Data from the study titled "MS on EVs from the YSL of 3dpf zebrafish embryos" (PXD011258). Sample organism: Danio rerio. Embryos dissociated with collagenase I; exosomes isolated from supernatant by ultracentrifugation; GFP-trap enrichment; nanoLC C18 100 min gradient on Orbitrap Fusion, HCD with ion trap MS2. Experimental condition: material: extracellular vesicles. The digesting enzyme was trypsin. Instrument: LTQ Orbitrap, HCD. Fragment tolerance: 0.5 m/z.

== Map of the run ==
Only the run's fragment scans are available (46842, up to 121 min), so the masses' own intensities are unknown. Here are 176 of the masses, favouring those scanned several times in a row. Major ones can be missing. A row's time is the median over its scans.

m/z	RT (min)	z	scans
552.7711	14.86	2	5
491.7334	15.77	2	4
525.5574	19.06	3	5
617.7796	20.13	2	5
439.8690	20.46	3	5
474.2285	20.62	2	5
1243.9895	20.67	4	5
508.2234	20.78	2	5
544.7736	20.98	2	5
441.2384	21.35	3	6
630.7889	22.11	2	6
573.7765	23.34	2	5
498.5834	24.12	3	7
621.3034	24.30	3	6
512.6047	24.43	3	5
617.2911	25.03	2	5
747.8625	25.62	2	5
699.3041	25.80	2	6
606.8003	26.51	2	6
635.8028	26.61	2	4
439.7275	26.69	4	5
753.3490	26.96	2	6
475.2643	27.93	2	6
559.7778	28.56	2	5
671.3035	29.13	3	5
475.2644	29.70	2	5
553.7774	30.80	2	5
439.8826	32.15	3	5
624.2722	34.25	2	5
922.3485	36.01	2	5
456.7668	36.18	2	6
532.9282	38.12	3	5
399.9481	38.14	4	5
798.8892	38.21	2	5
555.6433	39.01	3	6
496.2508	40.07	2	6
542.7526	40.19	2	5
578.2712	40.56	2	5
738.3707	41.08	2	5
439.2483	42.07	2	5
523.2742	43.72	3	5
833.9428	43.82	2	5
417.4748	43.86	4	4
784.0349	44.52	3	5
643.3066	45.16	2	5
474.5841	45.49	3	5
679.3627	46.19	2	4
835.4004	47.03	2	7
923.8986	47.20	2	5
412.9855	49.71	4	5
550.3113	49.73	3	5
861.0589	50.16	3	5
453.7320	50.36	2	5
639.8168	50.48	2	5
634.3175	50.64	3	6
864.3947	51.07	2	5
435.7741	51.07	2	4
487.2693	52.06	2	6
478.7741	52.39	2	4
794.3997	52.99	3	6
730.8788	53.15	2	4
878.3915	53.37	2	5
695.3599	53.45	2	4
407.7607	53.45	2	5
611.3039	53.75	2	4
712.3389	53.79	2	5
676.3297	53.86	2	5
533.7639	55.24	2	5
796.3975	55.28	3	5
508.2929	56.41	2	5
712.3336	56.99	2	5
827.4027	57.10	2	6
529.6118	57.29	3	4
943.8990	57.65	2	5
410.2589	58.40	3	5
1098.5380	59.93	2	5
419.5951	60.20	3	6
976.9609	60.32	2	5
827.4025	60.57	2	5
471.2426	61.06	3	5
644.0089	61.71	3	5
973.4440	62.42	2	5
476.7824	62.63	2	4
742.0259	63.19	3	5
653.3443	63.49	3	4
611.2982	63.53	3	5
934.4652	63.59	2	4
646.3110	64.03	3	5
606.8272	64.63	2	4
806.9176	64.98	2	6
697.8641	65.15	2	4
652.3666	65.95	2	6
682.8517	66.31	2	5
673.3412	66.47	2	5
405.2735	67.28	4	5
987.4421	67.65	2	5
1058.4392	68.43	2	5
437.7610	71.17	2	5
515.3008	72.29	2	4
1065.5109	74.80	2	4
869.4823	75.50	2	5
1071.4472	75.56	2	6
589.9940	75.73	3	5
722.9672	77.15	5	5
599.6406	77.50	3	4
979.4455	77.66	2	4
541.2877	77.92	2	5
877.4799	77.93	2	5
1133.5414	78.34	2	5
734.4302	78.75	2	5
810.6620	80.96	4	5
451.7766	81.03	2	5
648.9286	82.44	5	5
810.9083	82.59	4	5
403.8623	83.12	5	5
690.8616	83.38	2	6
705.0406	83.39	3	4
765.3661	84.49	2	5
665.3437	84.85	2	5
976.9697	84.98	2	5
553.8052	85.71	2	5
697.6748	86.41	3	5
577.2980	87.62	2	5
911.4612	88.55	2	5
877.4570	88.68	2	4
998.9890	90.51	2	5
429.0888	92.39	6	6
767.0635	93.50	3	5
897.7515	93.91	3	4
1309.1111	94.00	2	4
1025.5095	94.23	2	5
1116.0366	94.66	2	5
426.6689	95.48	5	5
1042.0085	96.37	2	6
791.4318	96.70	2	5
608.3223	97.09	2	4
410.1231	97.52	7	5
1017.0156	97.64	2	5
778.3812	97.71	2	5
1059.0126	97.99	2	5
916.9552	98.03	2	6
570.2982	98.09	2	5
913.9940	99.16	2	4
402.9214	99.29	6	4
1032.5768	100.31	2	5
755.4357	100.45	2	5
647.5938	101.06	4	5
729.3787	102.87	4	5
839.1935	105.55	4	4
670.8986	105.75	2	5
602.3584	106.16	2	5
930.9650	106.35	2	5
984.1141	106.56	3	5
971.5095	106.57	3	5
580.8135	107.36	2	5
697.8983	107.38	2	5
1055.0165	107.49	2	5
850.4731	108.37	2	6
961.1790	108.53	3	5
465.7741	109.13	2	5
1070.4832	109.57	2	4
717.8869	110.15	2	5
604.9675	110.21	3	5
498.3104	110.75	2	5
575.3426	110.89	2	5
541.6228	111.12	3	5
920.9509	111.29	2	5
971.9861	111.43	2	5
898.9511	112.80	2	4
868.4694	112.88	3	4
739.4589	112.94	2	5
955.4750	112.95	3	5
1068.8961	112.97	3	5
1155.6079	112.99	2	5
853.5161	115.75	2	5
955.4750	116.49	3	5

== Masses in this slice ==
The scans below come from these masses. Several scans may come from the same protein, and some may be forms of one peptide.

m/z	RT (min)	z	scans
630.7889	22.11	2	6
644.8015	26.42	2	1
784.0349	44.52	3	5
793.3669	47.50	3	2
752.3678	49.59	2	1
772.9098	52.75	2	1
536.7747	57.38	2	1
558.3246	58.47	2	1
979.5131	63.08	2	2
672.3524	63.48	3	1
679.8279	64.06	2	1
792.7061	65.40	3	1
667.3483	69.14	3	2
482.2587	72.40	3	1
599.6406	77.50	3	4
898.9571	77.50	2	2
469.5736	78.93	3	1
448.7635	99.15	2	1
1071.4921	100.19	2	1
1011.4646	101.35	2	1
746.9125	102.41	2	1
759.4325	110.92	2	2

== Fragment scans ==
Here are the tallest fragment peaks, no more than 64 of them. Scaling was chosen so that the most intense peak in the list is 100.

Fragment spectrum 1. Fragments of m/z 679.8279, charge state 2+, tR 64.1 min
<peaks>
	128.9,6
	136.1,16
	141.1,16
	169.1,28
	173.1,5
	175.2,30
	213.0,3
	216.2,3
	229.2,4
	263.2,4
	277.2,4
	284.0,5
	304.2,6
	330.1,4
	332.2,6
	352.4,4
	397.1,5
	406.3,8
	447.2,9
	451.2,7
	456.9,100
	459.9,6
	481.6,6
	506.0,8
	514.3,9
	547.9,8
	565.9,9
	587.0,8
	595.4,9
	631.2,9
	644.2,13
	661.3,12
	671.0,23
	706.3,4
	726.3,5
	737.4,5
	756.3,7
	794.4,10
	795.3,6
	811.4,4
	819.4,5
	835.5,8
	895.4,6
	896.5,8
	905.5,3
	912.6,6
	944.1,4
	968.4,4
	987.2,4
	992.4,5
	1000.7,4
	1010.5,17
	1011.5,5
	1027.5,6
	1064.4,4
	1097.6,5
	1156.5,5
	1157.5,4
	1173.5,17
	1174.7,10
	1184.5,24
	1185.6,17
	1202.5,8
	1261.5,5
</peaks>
ID: (+26)-AAYDTGFRFER
Estimated confidence: good
What each peak is: {"175.2": "y1", "451.2": "y3", "811.4": "y6", "406.3": "y6²⁺", "912.6": "y7", "456.9": "y7²⁺", "514.3": "y8²⁺", "1261.5": "y10", "631.2": "y10²⁺", "169.1": "b2", "332.2": "b3", "447.2": "b4", "1184.5": "b10", "737.4": "y5-NH3", "794.4": "y6-NH3", "895.4": "y7-NH3", "1010.5": "y8-NH3", "1173.5": "y9-NH3", "141.1": "a2", "1156.5": "a10", "671.0": "parent-H2O²⁺", "136.1": "imm Y", "795.3": "y6-NH3 isotope", "1011.5": "y8-NH3 isotope", "1185.6": "b10 isotope"}

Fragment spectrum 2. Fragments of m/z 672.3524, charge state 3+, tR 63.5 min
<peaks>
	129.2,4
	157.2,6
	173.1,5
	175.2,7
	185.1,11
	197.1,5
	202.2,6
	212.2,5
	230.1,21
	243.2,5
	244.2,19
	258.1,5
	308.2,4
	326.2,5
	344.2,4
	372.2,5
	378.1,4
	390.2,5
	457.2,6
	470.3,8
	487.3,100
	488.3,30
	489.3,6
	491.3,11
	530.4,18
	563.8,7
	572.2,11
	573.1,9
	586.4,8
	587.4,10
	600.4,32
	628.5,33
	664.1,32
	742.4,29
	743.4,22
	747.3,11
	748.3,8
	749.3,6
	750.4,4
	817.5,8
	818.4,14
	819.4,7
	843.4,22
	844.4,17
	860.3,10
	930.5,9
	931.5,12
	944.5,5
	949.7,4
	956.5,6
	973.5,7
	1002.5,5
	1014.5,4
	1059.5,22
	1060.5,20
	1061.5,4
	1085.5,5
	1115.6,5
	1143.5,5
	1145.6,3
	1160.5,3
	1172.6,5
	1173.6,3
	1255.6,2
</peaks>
ID: (cam)-ATNSEKEIELTAALPSQR
Estimated confidence: good
What each peak is: {"175.2": "y1", "390.2": "y3", "487.3": "y4", "244.2": "y4²⁺", "600.4": "y5", "742.4": "y7", "843.4": "y8", "956.5": "y9", "1085.5": "y10", "129.2": "b1", "230.1": "b2", "344.2": "b3", "817.5": "b7", "930.5": "b8", "1059.5": "b9", "530.4": "b9²⁺", "1172.6": "b10", "157.2": "y1-H2O", "1255.6": "b11-H2O", "628.5": "b11-H2O²⁺", "202.2": "a2", "664.1": "y12²⁺ or b12-H2O²⁺", "488.3": "y4 isotope", "1173.6": "b10 isotope"}

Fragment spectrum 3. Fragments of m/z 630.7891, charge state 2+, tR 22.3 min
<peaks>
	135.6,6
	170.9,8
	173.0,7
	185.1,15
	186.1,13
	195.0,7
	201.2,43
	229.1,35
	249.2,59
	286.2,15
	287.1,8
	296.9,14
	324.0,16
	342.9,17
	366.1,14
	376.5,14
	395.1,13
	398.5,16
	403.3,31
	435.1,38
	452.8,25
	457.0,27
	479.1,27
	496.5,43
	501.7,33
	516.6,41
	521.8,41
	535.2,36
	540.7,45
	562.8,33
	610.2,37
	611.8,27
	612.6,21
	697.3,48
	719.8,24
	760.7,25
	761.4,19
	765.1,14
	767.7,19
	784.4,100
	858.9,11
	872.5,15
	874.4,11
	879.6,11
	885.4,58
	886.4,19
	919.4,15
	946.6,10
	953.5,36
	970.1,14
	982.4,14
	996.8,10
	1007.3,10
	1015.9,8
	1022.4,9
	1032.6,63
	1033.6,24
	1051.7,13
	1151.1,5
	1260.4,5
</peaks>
ID: EVFTSSSSSSSR
Estimated confidence: good
What each peak is: {"610.2": "y6", "697.3": "y7", "784.4": "y8", "885.4": "y9", "1032.6": "y10", "516.6": "y10²⁺", "229.1": "b2", "201.2": "a2", "886.4": "y9 isotope", "1033.6": "y10 isotope"}

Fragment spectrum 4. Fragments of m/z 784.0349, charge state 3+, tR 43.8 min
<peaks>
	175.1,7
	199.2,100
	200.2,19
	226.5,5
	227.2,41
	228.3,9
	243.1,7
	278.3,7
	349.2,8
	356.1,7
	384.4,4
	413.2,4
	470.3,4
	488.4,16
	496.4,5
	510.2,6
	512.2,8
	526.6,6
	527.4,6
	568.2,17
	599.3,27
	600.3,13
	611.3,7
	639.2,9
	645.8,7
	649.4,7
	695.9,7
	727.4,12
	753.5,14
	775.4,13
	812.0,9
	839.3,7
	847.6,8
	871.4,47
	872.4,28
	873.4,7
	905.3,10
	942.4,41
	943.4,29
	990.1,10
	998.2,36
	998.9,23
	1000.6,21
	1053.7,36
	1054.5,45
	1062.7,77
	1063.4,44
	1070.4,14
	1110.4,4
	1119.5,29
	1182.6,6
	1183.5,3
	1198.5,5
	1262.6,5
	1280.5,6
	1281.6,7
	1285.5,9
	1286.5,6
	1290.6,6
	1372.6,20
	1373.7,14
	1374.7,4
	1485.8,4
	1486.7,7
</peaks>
ID: LLEGEDAHLSSQQASGQSYSSR
Estimated confidence: firm
What each peak is: {"349.2": "y3", "512.2": "y4", "599.3": "y5", "727.4": "y6", "871.4": "y8", "942.4": "y9", "1070.4": "y10", "1198.5": "y11", "1285.5": "y12", "1372.6": "y13", "1485.8": "y14", "812.0": "y15²⁺", "847.6": "y16²⁺", "905.3": "y17²⁺", "998.2": "y19²⁺", "1062.7": "y20²⁺", "1119.5": "y21²⁺", "227.2": "b2", "356.1": "b3", "413.2": "b4", "1280.5": "b12", "1262.6": "b12-H2O", "695.9": "b13-H2O²⁺", "199.2": "a2", "775.4": "b15-NH3²⁺ or b15-H2O²⁺", "600.3": "y5 isotope", "872.4": "y8 isotope", "943.4": "y9 isotope", "1286.5": "y12 isotope", "1373.7": "y13 isotope"}

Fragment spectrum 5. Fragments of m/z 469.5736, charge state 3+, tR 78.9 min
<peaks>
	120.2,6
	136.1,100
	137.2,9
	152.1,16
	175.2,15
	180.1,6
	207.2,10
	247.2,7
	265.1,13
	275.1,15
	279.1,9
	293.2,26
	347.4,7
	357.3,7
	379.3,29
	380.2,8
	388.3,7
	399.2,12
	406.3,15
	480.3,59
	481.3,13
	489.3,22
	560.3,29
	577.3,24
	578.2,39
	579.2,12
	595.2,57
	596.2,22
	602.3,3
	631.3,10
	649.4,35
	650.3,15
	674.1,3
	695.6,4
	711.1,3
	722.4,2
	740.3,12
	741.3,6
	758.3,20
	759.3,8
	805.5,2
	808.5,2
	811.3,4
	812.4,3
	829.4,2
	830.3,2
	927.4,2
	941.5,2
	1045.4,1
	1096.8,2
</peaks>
ID: (ac)-HILTAAYDTGFR
Estimated confidence: good
What each peak is: {"175.2": "y1", "379.3": "y3", "480.3": "y4", "595.2": "y5", "758.3": "y6", "829.4": "y7", "180.1": "b1", "293.2": "b2", "406.3": "b3", "578.2": "b5", "649.4": "b6", "927.4": "b8", "577.3": "y5-H2O", "811.3": "y7-H2O", "275.1": "b2-H2O", "388.3": "b3-H2O", "489.3": "b4-H2O", "560.3": "b5-H2O", "631.3": "b6-H2O", "152.1": "a1", "265.1": "a2", "120.2": "imm F", "136.1": "imm Y", "380.2": "y3 isotope", "481.3": "y4 isotope", "579.2": "b5 isotope", "596.2": "y5 isotope", "650.3": "b6 isotope", "759.3": "y6 isotope"}

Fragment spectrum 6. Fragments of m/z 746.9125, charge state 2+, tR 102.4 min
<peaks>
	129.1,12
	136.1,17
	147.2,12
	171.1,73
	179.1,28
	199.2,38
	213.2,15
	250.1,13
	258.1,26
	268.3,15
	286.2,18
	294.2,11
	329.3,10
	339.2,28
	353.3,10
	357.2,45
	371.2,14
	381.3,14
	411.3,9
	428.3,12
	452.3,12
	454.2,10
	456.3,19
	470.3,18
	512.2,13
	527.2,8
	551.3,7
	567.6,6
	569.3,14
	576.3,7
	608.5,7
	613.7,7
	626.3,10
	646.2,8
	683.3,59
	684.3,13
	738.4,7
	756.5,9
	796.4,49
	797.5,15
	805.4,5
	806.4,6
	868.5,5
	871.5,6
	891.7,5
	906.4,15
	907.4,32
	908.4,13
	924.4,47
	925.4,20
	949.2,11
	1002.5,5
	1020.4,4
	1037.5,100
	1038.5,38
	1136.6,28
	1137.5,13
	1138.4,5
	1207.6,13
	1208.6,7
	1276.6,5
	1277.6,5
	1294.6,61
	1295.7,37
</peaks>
ID: VVSAVLQLGNMSFK
Estimated confidence: firm
What each peak is: {"147.2": "y1", "294.2": "y2", "381.3": "y3", "512.2": "y4", "626.3": "y5", "683.3": "y6", "796.4": "y7", "924.4": "y8", "1037.5": "y9", "1136.6": "y10", "1207.6": "y11", "1294.6": "y12", "199.2": "b2", "286.2": "b3", "357.2": "b4", "456.3": "b5", "569.3": "b6", "129.1": "y1-H2O", "906.4": "y8-H2O", "1020.4": "y9-NH3", "1276.6": "y12-H2O", "1277.6": "y12-NH3", "268.3": "b3-H2O", "339.2": "b4-H2O", "551.3": "b6-H2O", "171.1": "a2", "258.1": "a3", "329.3": "a4", "428.3": "a5", "684.3": "y6 isotope", "797.5": "y7 isotope", "925.4": "y8 isotope", "1038.5": "y9 isotope", "1137.5": "y10 isotope", "1208.6": "y11 isotope", "1295.7": "y12 isotope"}

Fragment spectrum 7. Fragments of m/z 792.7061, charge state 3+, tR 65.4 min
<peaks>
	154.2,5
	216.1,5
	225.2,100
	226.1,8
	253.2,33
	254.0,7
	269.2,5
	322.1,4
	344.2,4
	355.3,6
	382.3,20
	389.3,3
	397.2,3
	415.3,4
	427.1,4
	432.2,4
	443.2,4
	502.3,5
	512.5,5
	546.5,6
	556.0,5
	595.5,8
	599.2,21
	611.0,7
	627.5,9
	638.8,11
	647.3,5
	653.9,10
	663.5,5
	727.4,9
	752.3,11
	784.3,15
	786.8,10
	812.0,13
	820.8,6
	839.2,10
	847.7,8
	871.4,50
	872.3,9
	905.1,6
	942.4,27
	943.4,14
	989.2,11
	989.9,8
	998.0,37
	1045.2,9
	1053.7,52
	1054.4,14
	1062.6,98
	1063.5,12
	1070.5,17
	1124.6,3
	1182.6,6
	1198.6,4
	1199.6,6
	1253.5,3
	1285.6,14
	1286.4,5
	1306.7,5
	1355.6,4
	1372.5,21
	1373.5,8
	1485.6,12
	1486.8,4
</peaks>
Against scan 4, the neutral mass is about 26.01 Da heavier. Recurring here: scan 4's y11, y12, y13, y14, y15²⁺, y17²⁺, y19²⁺ and y20²⁺. Shifted by that mass: scan 4's b2 to 253.2, b3 to 382.3, b12 to 1306.7.
ID: (+26)-LLEGEDAHLSSQQASGQSYSSR
Estimated confidence: fair
What each peak is: {"599.2": "y5", "727.4": "y6", "784.3": "y7", "871.4": "y8", "942.4": "y9", "1070.5": "y10", "1198.6": "y11", "1285.6": "y12", "1372.5": "y13", "1485.6": "y14", "812.0": "y15²⁺", "905.1": "y17²⁺", "998.0": "y19²⁺", "1062.6": "y20²⁺", "253.2": "b2", "382.3": "b3", "546.5": "b10²⁺", "1306.7": "b12", "653.9": "b12²⁺", "1355.6": "y13-NH3", "1053.7": "y20-H2O²⁺", "225.2": "a2", "786.8": "parent-H2O³⁺", "872.3": "y8 isotope", "943.4": "y9 isotope", "1373.5": "y13 isotope", "1486.8": "y14 isotope"}

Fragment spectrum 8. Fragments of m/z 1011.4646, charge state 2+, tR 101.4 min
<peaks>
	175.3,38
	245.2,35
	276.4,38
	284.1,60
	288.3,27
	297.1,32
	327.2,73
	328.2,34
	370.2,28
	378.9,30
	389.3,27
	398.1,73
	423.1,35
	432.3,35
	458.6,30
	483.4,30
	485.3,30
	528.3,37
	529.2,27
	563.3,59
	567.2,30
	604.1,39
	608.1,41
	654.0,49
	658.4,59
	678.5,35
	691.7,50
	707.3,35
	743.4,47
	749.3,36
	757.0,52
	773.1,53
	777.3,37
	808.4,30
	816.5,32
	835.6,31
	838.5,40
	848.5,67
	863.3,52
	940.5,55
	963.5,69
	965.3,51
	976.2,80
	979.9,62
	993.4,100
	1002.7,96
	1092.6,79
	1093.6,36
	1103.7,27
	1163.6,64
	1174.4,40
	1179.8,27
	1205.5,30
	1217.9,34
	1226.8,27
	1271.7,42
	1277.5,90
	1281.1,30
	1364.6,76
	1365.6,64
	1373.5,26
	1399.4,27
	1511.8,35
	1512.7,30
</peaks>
ID: APNDLM(ox)SNAEDVADQFLR
Estimated confidence: firm
What each peak is: {"175.3": "y1", "288.3": "y2", "563.3": "y4", "678.5": "y5", "749.3": "y6", "848.5": "y7", "963.5": "y8", "1092.6": "y9", "1163.6": "y10", "1277.5": "y11", "1364.6": "y12", "1511.8": "y13", "976.2": "y17²⁺", "398.1": "b4", "658.4": "b6", "1174.4": "b11", "370.2": "a4", "1002.7": "parent-H2O²⁺", "1093.6": "y9 isotope", "1365.6": "y12 isotope", "1512.7": "y13 isotope"}

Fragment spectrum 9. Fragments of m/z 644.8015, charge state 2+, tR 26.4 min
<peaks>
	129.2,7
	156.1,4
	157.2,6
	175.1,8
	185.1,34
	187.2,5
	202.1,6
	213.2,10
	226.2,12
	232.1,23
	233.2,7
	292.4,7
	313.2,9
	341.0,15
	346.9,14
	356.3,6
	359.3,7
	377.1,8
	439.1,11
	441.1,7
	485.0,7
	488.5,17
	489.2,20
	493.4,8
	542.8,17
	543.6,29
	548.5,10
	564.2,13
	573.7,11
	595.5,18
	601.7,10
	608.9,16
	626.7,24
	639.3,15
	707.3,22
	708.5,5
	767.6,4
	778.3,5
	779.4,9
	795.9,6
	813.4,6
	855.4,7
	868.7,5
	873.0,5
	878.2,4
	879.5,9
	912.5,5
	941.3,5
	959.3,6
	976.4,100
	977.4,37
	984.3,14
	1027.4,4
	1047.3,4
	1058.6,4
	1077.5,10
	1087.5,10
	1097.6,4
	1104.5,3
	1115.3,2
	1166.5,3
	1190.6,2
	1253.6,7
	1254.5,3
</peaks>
ID: no confident match

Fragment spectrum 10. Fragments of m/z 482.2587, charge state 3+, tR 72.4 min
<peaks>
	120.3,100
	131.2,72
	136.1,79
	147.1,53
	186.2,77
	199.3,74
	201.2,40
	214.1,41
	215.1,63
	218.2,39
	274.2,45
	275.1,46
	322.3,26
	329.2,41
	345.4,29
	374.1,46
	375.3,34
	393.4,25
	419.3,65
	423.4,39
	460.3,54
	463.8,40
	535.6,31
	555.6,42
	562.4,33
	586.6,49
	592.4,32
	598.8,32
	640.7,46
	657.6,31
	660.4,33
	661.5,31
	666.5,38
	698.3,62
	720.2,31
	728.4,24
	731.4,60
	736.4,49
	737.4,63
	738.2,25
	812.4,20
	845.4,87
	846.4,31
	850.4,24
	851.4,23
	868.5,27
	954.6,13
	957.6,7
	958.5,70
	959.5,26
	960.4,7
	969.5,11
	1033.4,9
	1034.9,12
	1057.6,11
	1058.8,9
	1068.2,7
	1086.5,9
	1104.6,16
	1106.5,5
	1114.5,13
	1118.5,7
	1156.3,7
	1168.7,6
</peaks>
ID: LC(cam)NVLFTHELAK
Estimated confidence: firm
What each peak is: {"147.1": "y1", "218.2": "y2", "460.3": "y4", "698.3": "y6", "845.4": "y7", "423.4": "y7²⁺", "958.5": "y8", "1057.6": "y9", "586.6": "y10²⁺", "666.5": "y11²⁺", "274.2": "b2", "374.1": "b6²⁺", "1114.5": "b9", "1086.5": "a9", "120.3": "imm F", "846.4": "y7 isotope", "959.5": "y8 isotope"}

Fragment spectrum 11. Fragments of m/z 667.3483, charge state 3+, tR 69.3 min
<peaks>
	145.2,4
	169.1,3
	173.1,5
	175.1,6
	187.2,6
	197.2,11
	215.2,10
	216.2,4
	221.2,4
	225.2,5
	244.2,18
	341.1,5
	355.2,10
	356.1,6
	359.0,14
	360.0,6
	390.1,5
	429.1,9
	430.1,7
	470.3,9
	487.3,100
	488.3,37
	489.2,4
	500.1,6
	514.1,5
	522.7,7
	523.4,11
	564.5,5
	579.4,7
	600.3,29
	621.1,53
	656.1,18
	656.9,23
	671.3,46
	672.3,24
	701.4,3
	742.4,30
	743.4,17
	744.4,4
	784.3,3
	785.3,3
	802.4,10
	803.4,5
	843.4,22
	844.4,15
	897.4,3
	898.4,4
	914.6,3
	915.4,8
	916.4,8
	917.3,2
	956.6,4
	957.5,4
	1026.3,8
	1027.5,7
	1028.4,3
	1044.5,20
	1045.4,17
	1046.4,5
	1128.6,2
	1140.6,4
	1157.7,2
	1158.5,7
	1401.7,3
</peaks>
Relative to scan 2, this peptide measures about 15.01 Da lighter. The peaks in common include scan 2's y1, y3, y4, y4²⁺, y5, y7, y8 and y9. Shifted by that mass, divided by the ion's charge: that scan's b2 to 215.2, b7 to 802.4, b8 to 915.4, b9 to 1044.5, b9²⁺ to 522.7.
ID: (ac)-ATNSEKEIELTAALPSQR
Estimated confidence: good
What each peak is: {"175.1": "y1", "390.1": "y3", "487.3": "y4", "244.2": "y4²⁺", "600.3": "y5", "671.3": "y6", "742.4": "y7", "843.4": "y8", "956.6": "y9", "215.2": "b2", "802.4": "b7", "915.4": "b8", "1044.5": "b9", "522.7": "b9²⁺", "1157.7": "b10", "579.4": "b10²⁺", "197.2": "b2-H2O", "785.3": "b7-NH3", "897.4": "b8-H2O", "898.4": "b8-NH3", "621.1": "b11-H2O²⁺", "187.2": "a2", "488.3": "y4 isotope", "672.3": "y6 isotope", "743.4": "y7 isotope", "803.4": "b7 isotope", "844.4": "y8 isotope", "1045.4": "b9 isotope"}

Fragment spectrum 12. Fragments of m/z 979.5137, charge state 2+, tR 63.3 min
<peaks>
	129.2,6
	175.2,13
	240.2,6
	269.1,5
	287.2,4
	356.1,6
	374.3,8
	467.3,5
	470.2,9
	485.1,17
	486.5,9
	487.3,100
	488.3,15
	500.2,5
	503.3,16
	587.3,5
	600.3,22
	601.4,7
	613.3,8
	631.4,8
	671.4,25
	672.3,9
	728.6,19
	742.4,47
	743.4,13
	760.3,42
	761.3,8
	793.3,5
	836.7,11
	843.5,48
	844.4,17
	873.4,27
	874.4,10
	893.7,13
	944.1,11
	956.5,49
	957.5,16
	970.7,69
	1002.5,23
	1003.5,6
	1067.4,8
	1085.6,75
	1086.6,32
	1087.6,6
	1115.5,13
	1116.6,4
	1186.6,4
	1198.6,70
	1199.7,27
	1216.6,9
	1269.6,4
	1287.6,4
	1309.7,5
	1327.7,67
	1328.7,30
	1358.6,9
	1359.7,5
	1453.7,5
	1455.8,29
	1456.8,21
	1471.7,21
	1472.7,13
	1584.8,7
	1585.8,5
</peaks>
Compared with scan 2, this peptide measures about 57.02 Da lighter. Shared peaks include that scan's y1, y4, y5, y7, y8, y9 and y10. Shifted by that mass: that scan's b3 to 287.2, b7 to 760.3, b8 to 873.4, b9 to 1002.5, b10 to 1115.5.
ID: ATNSEKEIELTAALPSQR
Estimated confidence: firm
What each peak is: {"175.2": "y1", "487.3": "y4", "600.3": "y5", "671.4": "y6", "742.4": "y7", "843.5": "y8", "956.5": "y9", "1085.6": "y10", "1198.6": "y11", "1327.7": "y12", "1455.8": "y13", "728.6": "y13²⁺", "1584.8": "y14", "836.7": "y15²⁺", "893.7": "y16²⁺", "944.1": "y17²⁺", "287.2": "b3", "374.3": "b4", "503.3": "b5", "631.4": "b6", "760.3": "b7", "873.4": "b8", "1002.5": "b9", "1115.5": "b10", "1216.6": "b11", "1287.6": "b12", "1358.6": "b13", "1471.7": "b14", "470.2": "y4-NH3", "1309.7": "y12-H2O", "269.1": "b3-H2O", "356.1": "b4-H2O", "485.1": "b5-H2O", "613.3": "b6-H2O", "1269.6": "b12-H2O", "1453.7": "b14-H2O", "970.7": "parent-H2O²⁺", "488.3": "y4 isotope", "601.4": "y5 isotope", "672.3": "y6 isotope", "761.3": "b7 isotope", "844.4": "y8 isotope", "874.4": "b8 isotope", "957.5": "y9 isotope", "1003.5": "b9 isotope", "1086.6": "y10 isotope", "1116.6": "b10 isotope", "1199.7": "y11 isotope", "1328.7": "y12 isotope", "1359.7": "b13 isotope", "1456.8": "y13 isotope", "1472.7": "b14 isotope", "1585.8": "y14 isotope"}

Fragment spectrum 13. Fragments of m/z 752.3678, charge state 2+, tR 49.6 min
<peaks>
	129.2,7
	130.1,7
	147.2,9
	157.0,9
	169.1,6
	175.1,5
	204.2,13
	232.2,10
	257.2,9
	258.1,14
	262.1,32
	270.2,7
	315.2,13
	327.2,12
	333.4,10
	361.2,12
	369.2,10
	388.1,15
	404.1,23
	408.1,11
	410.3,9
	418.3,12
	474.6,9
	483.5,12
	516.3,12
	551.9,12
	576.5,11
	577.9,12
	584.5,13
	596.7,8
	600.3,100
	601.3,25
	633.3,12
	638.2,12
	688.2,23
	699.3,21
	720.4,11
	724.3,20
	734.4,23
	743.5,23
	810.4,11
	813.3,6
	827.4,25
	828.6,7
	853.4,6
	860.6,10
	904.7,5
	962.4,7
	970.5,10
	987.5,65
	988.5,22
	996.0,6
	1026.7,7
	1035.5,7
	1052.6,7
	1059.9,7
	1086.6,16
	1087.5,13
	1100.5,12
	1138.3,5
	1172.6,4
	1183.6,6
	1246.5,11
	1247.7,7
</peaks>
ID: GVTC(cam)VC(cam)QVPVAEGK
Estimated confidence: firm
What each peak is: {"147.2": "y1", "204.2": "y2", "404.1": "y4", "600.3": "y6", "699.3": "y7", "827.4": "y8", "987.5": "y9", "1086.6": "y10", "1246.5": "y11", "157.0": "b2", "258.1": "b3", "1100.5": "b10", "130.1": "y1-NH3", "315.2": "y3-H2O", "810.4": "y8-NH3", "743.5": "parent-H2O²⁺", "601.3": "y6 isotope", "828.6": "y8 isotope", "988.5": "y9 isotope", "1087.5": "y10 isotope", "1247.7": "y11 isotope"}

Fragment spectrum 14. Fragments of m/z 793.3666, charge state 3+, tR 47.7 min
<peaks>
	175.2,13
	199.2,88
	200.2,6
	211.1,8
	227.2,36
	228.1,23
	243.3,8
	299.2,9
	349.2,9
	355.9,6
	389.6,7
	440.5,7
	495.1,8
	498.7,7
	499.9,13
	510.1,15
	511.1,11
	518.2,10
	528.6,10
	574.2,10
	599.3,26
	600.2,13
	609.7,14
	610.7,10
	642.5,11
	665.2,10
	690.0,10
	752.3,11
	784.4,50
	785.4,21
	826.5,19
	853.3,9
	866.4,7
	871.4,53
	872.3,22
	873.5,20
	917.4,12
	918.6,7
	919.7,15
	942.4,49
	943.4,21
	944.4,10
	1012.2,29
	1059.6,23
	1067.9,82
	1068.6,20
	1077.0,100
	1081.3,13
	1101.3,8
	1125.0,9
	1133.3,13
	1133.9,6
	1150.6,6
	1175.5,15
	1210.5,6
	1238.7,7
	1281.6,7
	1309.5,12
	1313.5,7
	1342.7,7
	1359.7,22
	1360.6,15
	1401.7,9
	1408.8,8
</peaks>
Compared with scan 4, this peptide measures about 28.00 Da heavier. Recurring here: scan 4's b2, y3, y5, y8 and y9. Moved by the same mass, divided by the ion's charge: that scan's y12 to 1313.5, y19²⁺ to 1012.2, y21²⁺ to 1133.3.
ID: LLEGEDAHLSS(fo)QQASGQSYSSR
Estimated confidence: tentative
Next best: LLEGEDAHLS(fo)SQQASGQSYSSR (speculative)
The site of the modification is ambiguous.
What each peak is for the first candidate: {"175.2": "y1", "349.2": "y3", "599.3": "y5", "784.4": "y7", "871.4": "y8", "942.4": "y9", "1313.5": "y12", "1012.2": "y19²⁺", "1133.3": "y21²⁺", "227.2": "b2", "826.5": "b16²⁺", "853.3": "y8-H2O", "199.2": "a2", "600.2": "y5 isotope", "785.4": "y7 isotope", "872.3": "y8 isotope", "943.4": "y9 isotope"}

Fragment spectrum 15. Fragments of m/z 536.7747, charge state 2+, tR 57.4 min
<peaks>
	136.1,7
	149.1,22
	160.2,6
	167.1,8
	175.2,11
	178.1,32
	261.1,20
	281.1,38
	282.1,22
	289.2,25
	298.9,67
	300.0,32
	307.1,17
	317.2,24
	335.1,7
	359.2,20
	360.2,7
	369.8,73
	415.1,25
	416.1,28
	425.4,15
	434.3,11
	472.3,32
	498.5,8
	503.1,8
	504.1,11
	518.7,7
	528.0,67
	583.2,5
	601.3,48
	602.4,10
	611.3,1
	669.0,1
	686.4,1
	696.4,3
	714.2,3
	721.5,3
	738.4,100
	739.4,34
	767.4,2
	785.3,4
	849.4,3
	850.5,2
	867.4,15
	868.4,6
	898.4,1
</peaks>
ID: (ac)-YEHELALR
Estimated confidence: fair
What each peak is: {"175.2": "y1", "359.2": "y3", "472.3": "y4", "601.3": "y5", "738.4": "y6", "369.8": "y6²⁺", "867.4": "y7", "434.3": "y7²⁺", "335.1": "b2", "714.2": "b5", "785.3": "b6", "898.4": "b7", "721.5": "y6-NH3", "849.4": "y7-H2O", "425.4": "y7-H2O²⁺", "317.2": "b2-H2O", "583.2": "b4-H2O", "696.4": "b5-H2O", "767.4": "b6-H2O", "178.1": "a1", "307.1": "a2", "528.0": "parent-H2O²⁺", "136.1": "imm Y", "602.4": "y5 isotope", "739.4": "y6 isotope", "868.4": "y7 isotope"}

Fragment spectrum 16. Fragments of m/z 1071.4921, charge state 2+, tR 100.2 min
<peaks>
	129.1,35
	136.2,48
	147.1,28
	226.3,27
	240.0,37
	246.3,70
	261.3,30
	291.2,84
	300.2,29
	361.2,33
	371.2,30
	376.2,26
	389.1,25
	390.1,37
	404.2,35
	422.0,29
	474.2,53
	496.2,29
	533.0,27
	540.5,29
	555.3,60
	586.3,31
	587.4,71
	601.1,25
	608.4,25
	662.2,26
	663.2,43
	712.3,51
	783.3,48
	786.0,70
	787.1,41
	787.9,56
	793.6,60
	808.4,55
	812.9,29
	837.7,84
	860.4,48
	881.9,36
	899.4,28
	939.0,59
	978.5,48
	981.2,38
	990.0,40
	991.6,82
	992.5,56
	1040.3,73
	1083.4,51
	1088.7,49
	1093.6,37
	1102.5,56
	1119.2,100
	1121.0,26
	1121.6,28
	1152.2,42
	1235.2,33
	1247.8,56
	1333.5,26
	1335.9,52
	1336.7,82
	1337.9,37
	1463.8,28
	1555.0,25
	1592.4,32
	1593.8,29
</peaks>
ID: no confident match

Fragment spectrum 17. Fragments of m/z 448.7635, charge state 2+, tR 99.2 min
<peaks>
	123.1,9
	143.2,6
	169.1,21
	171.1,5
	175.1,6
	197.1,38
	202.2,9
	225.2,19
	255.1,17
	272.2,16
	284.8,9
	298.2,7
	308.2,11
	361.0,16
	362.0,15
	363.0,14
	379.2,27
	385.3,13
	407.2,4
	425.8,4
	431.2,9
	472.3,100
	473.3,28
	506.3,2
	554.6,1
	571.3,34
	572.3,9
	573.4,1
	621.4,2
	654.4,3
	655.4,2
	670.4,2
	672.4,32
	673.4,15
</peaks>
ID: unknown

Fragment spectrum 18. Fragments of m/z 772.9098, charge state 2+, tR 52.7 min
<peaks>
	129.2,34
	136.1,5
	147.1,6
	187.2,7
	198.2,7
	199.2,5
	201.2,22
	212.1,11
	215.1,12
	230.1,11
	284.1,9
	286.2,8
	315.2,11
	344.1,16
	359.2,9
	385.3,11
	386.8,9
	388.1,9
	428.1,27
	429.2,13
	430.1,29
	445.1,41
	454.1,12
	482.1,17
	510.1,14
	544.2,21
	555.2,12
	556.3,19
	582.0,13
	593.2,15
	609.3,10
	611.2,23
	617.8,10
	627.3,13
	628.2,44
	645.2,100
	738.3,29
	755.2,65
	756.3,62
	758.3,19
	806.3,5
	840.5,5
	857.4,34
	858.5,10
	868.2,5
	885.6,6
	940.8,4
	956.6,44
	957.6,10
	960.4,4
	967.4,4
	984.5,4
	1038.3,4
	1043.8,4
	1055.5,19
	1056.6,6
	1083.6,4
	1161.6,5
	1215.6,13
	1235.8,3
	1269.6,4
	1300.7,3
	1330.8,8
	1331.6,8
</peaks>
ID: LTDC(cam)VVVQNQQLK
Estimated confidence: good
What each peak is: {"147.1": "y1", "388.1": "y3", "758.3": "y6", "857.4": "y7", "956.6": "y8", "1055.5": "y9", "1215.6": "y10", "1330.8": "y11", "215.1": "b2", "129.2": "y1-H2O", "840.5": "y7-NH3", "198.2": "b2-NH3", "187.2": "a2", "858.5": "y7 isotope", "957.6": "y8 isotope", "1056.6": "y9 isotope"}

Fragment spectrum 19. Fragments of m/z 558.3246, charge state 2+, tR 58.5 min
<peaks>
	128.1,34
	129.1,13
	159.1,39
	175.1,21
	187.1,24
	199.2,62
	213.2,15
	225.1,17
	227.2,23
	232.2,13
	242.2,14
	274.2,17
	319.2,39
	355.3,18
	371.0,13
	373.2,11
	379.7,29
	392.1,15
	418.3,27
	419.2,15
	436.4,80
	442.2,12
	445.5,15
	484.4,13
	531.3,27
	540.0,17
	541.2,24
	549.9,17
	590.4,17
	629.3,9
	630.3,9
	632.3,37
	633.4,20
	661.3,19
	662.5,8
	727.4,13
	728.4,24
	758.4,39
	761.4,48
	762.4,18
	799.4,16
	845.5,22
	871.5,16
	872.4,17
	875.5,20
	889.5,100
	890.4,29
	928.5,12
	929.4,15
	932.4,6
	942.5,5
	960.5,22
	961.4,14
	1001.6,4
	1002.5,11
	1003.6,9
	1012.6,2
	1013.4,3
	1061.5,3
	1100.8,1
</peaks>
ID: LLQETLVSGR
Estimated confidence: firm
What each peak is: {"175.1": "y1", "232.2": "y2", "319.2": "y3", "418.3": "y4", "531.3": "y5", "632.3": "y6", "761.4": "y7", "889.5": "y8", "445.5": "y8²⁺", "1002.5": "y9", "227.2": "b2", "355.3": "b3", "484.4": "b4", "871.5": "y8-H2O", "872.4": "y8-NH3", "436.4": "y8-H2O²⁺", "199.2": "a2", "633.4": "y6 isotope", "762.4": "y7 isotope", "890.4": "y8 isotope", "1003.6": "y9 isotope"}

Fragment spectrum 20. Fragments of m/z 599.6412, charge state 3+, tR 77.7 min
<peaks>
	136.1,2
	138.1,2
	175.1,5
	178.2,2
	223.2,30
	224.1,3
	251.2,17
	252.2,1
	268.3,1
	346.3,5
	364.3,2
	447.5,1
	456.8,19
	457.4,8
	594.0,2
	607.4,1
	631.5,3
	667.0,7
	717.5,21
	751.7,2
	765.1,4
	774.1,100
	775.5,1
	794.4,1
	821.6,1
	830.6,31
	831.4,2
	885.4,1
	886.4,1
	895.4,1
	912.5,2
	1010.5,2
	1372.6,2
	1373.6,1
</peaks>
Compared with scan 1, the neutral mass is about 438.26 Da heavier. The peaks in common include scan 1's y1, y7, y7²⁺ and y10²⁺. Moved by the same mass: that scan's b4 to 885.4 (b8 here).
ID: HILTAAYDTGFRFER
Estimated confidence: firm
What each peak is: {"175.1": "y1", "912.5": "y7", "456.8": "y7²⁺", "631.5": "y10²⁺", "667.0": "y11²⁺", "717.5": "y12²⁺", "774.1": "y13²⁺", "830.6": "y14²⁺", "251.2": "b2", "364.3": "b3", "885.4": "b8", "765.1": "y13-H2O²⁺", "346.3": "b3-H2O", "223.2": "a2", "594.0": "parent-H2O³⁺", "136.1": "imm Y"}

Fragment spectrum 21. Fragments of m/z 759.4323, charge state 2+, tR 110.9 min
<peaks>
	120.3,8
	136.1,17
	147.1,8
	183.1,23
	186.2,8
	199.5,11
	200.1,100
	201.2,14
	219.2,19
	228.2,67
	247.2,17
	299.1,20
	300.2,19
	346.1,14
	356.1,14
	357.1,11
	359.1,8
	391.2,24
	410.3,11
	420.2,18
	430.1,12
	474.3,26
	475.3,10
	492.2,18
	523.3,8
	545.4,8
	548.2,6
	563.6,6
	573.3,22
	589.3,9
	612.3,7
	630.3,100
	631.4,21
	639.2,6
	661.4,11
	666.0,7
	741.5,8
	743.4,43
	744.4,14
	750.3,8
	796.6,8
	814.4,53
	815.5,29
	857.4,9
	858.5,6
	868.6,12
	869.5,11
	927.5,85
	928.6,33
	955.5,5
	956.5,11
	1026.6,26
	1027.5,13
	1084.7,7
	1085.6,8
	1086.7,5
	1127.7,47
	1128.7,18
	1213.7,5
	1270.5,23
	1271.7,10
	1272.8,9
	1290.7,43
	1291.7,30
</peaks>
ID: NIYTVLALPIGSEK
Estimated confidence: firm
What each peak is: {"147.1": "y1", "420.2": "y4", "630.3": "y6", "743.4": "y7", "814.4": "y8", "927.5": "y9", "1026.6": "y10", "1127.7": "y11", "1290.7": "y12", "228.2": "b2", "391.2": "b3", "492.2": "b4", "346.1": "y3-NH3", "612.3": "y6-H2O", "796.6": "y8-H2O", "474.3": "b4-H2O", "573.3": "b5-H2O", "200.1": "a2", "750.3": "parent-H2O²⁺", "136.1": "imm Y", "631.4": "y6 isotope", "744.4": "y7 isotope", "815.5": "y8 isotope", "928.6": "y9 isotope", "1027.5": "y10 isotope", "1128.7": "y11 isotope", "1291.7": "y12 isotope"}

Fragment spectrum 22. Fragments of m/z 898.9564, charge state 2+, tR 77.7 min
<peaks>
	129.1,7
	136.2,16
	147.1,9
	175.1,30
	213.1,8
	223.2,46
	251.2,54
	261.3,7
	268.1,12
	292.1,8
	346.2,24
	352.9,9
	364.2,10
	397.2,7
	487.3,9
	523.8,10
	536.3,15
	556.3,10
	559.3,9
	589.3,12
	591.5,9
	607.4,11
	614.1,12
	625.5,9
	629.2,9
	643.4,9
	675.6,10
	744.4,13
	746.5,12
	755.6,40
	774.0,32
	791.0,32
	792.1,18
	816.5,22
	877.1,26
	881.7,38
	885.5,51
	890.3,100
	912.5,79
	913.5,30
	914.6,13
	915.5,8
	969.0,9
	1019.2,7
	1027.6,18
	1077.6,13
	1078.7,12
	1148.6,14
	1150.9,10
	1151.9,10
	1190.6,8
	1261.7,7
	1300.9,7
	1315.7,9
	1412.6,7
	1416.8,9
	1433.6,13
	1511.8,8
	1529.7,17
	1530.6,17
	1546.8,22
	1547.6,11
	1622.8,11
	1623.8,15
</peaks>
The same neutral mass as scan 20, in a different charge state and at about the same time. Shared peaks include that scan's b2, b3, b8, y1, y7 and y13²⁺.
ID: HILTAAYDTGFRFER
Estimated confidence: firm
What each peak is: {"175.1": "y1", "912.5": "y7", "1027.6": "y8", "1261.7": "y10", "1433.6": "y12", "1546.8": "y13", "774.0": "y13²⁺", "251.2": "b2", "364.2": "b3", "536.3": "b5", "885.5": "b8", "1622.8": "b14", "1315.7": "y11-NH3", "1529.7": "y13-NH3", "346.2": "b3-H2O", "223.2": "a2", "589.3": "b6-H2O or y4-H2O", "607.4": "y4 or b6", "890.3": "parent-H2O²⁺", "136.2": "imm Y", "913.5": "y7 isotope", "1530.6": "y13-NH3 isotope"}

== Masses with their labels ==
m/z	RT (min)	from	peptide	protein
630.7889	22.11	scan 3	EVFTSSSSSSSR	KRT16 of Homo sapiens (or a close relative), a contaminant
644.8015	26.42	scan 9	no label	-
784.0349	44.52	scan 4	LLEGEDAHLSSQQASGQSYSSR	KRT16 of Homo sapiens (or a close relative), a contaminant
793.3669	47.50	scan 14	LLEGEDAHLSS(fo)QQASGQSYSSR (site uncertain)	KRT16 of Homo sapiens (or a close relative), a contaminant
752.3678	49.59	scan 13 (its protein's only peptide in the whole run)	GVTC(cam)VC(cam)QVPVAEGK	med20 (rests on one peptide)
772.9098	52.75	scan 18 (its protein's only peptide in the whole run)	LTDC(cam)VVVQNQQLK	hnrnpa0a (rests on one peptide)
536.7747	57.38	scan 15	(ac)-YEHELALR (uncertain)	KRT16 of Homo sapiens (or a close relative), a contaminant, if the peptide is right
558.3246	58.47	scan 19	LLQETLVSGR	ago1
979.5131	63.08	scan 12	ATNSEKEIELTAALPSQR	vtg1
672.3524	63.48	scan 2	(cam)-ATNSEKEIELTAALPSQR	vtg1
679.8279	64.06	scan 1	(+26)-AAYDTGFRFER	vtg1
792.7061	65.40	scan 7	(+26)-LLEGEDAHLSSQQASGQSYSSR (uncertain)	KRT16 of Homo sapiens (or a close relative), a contaminant, if the peptide is right
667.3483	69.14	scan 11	(ac)-ATNSEKEIELTAALPSQR	vtg1
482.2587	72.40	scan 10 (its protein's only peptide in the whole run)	LC(cam)NVLFTHELAK	dhrs13a.1 (rests on one peptide)
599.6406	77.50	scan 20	HILTAAYDTGFRFER	vtg1
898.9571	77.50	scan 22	HILTAAYDTGFRFER	vtg1
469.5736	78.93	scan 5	(ac)-HILTAAYDTGFR	vtg1
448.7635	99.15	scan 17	no label	-
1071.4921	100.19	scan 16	no label	-
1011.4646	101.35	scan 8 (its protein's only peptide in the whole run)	APNDLM(ox)SNAEDVADQFLR	surf4l (rests on one peptide)
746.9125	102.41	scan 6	VVSAVLQLGNMSFK	myh9a
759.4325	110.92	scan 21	NIYTVLALPIGSEK	ago1

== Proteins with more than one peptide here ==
- Scans 1, 2, 5, 11, 12, 20 and 22: 4 peptides of Vitellogenin 1 (vtg1, Q1LWN2). These scans cover residues 1279-1311 of its 1362 residues.
- Scans 3, 4 and 14: 2 peptides of Keratin, type I cytoskeletal 16 (KRT16, P08779, Homo sapiens), a common contaminant. These scans cover residues 420-453 of its 473 residues. Scans 7 and 15 may belong here too.
- Scans 19 and 21: 2 peptides of Protein argonaute-1 (ago1, A0A8M2B4V2). These scans cover residues 98-111 and 141-150 of its 871 residues.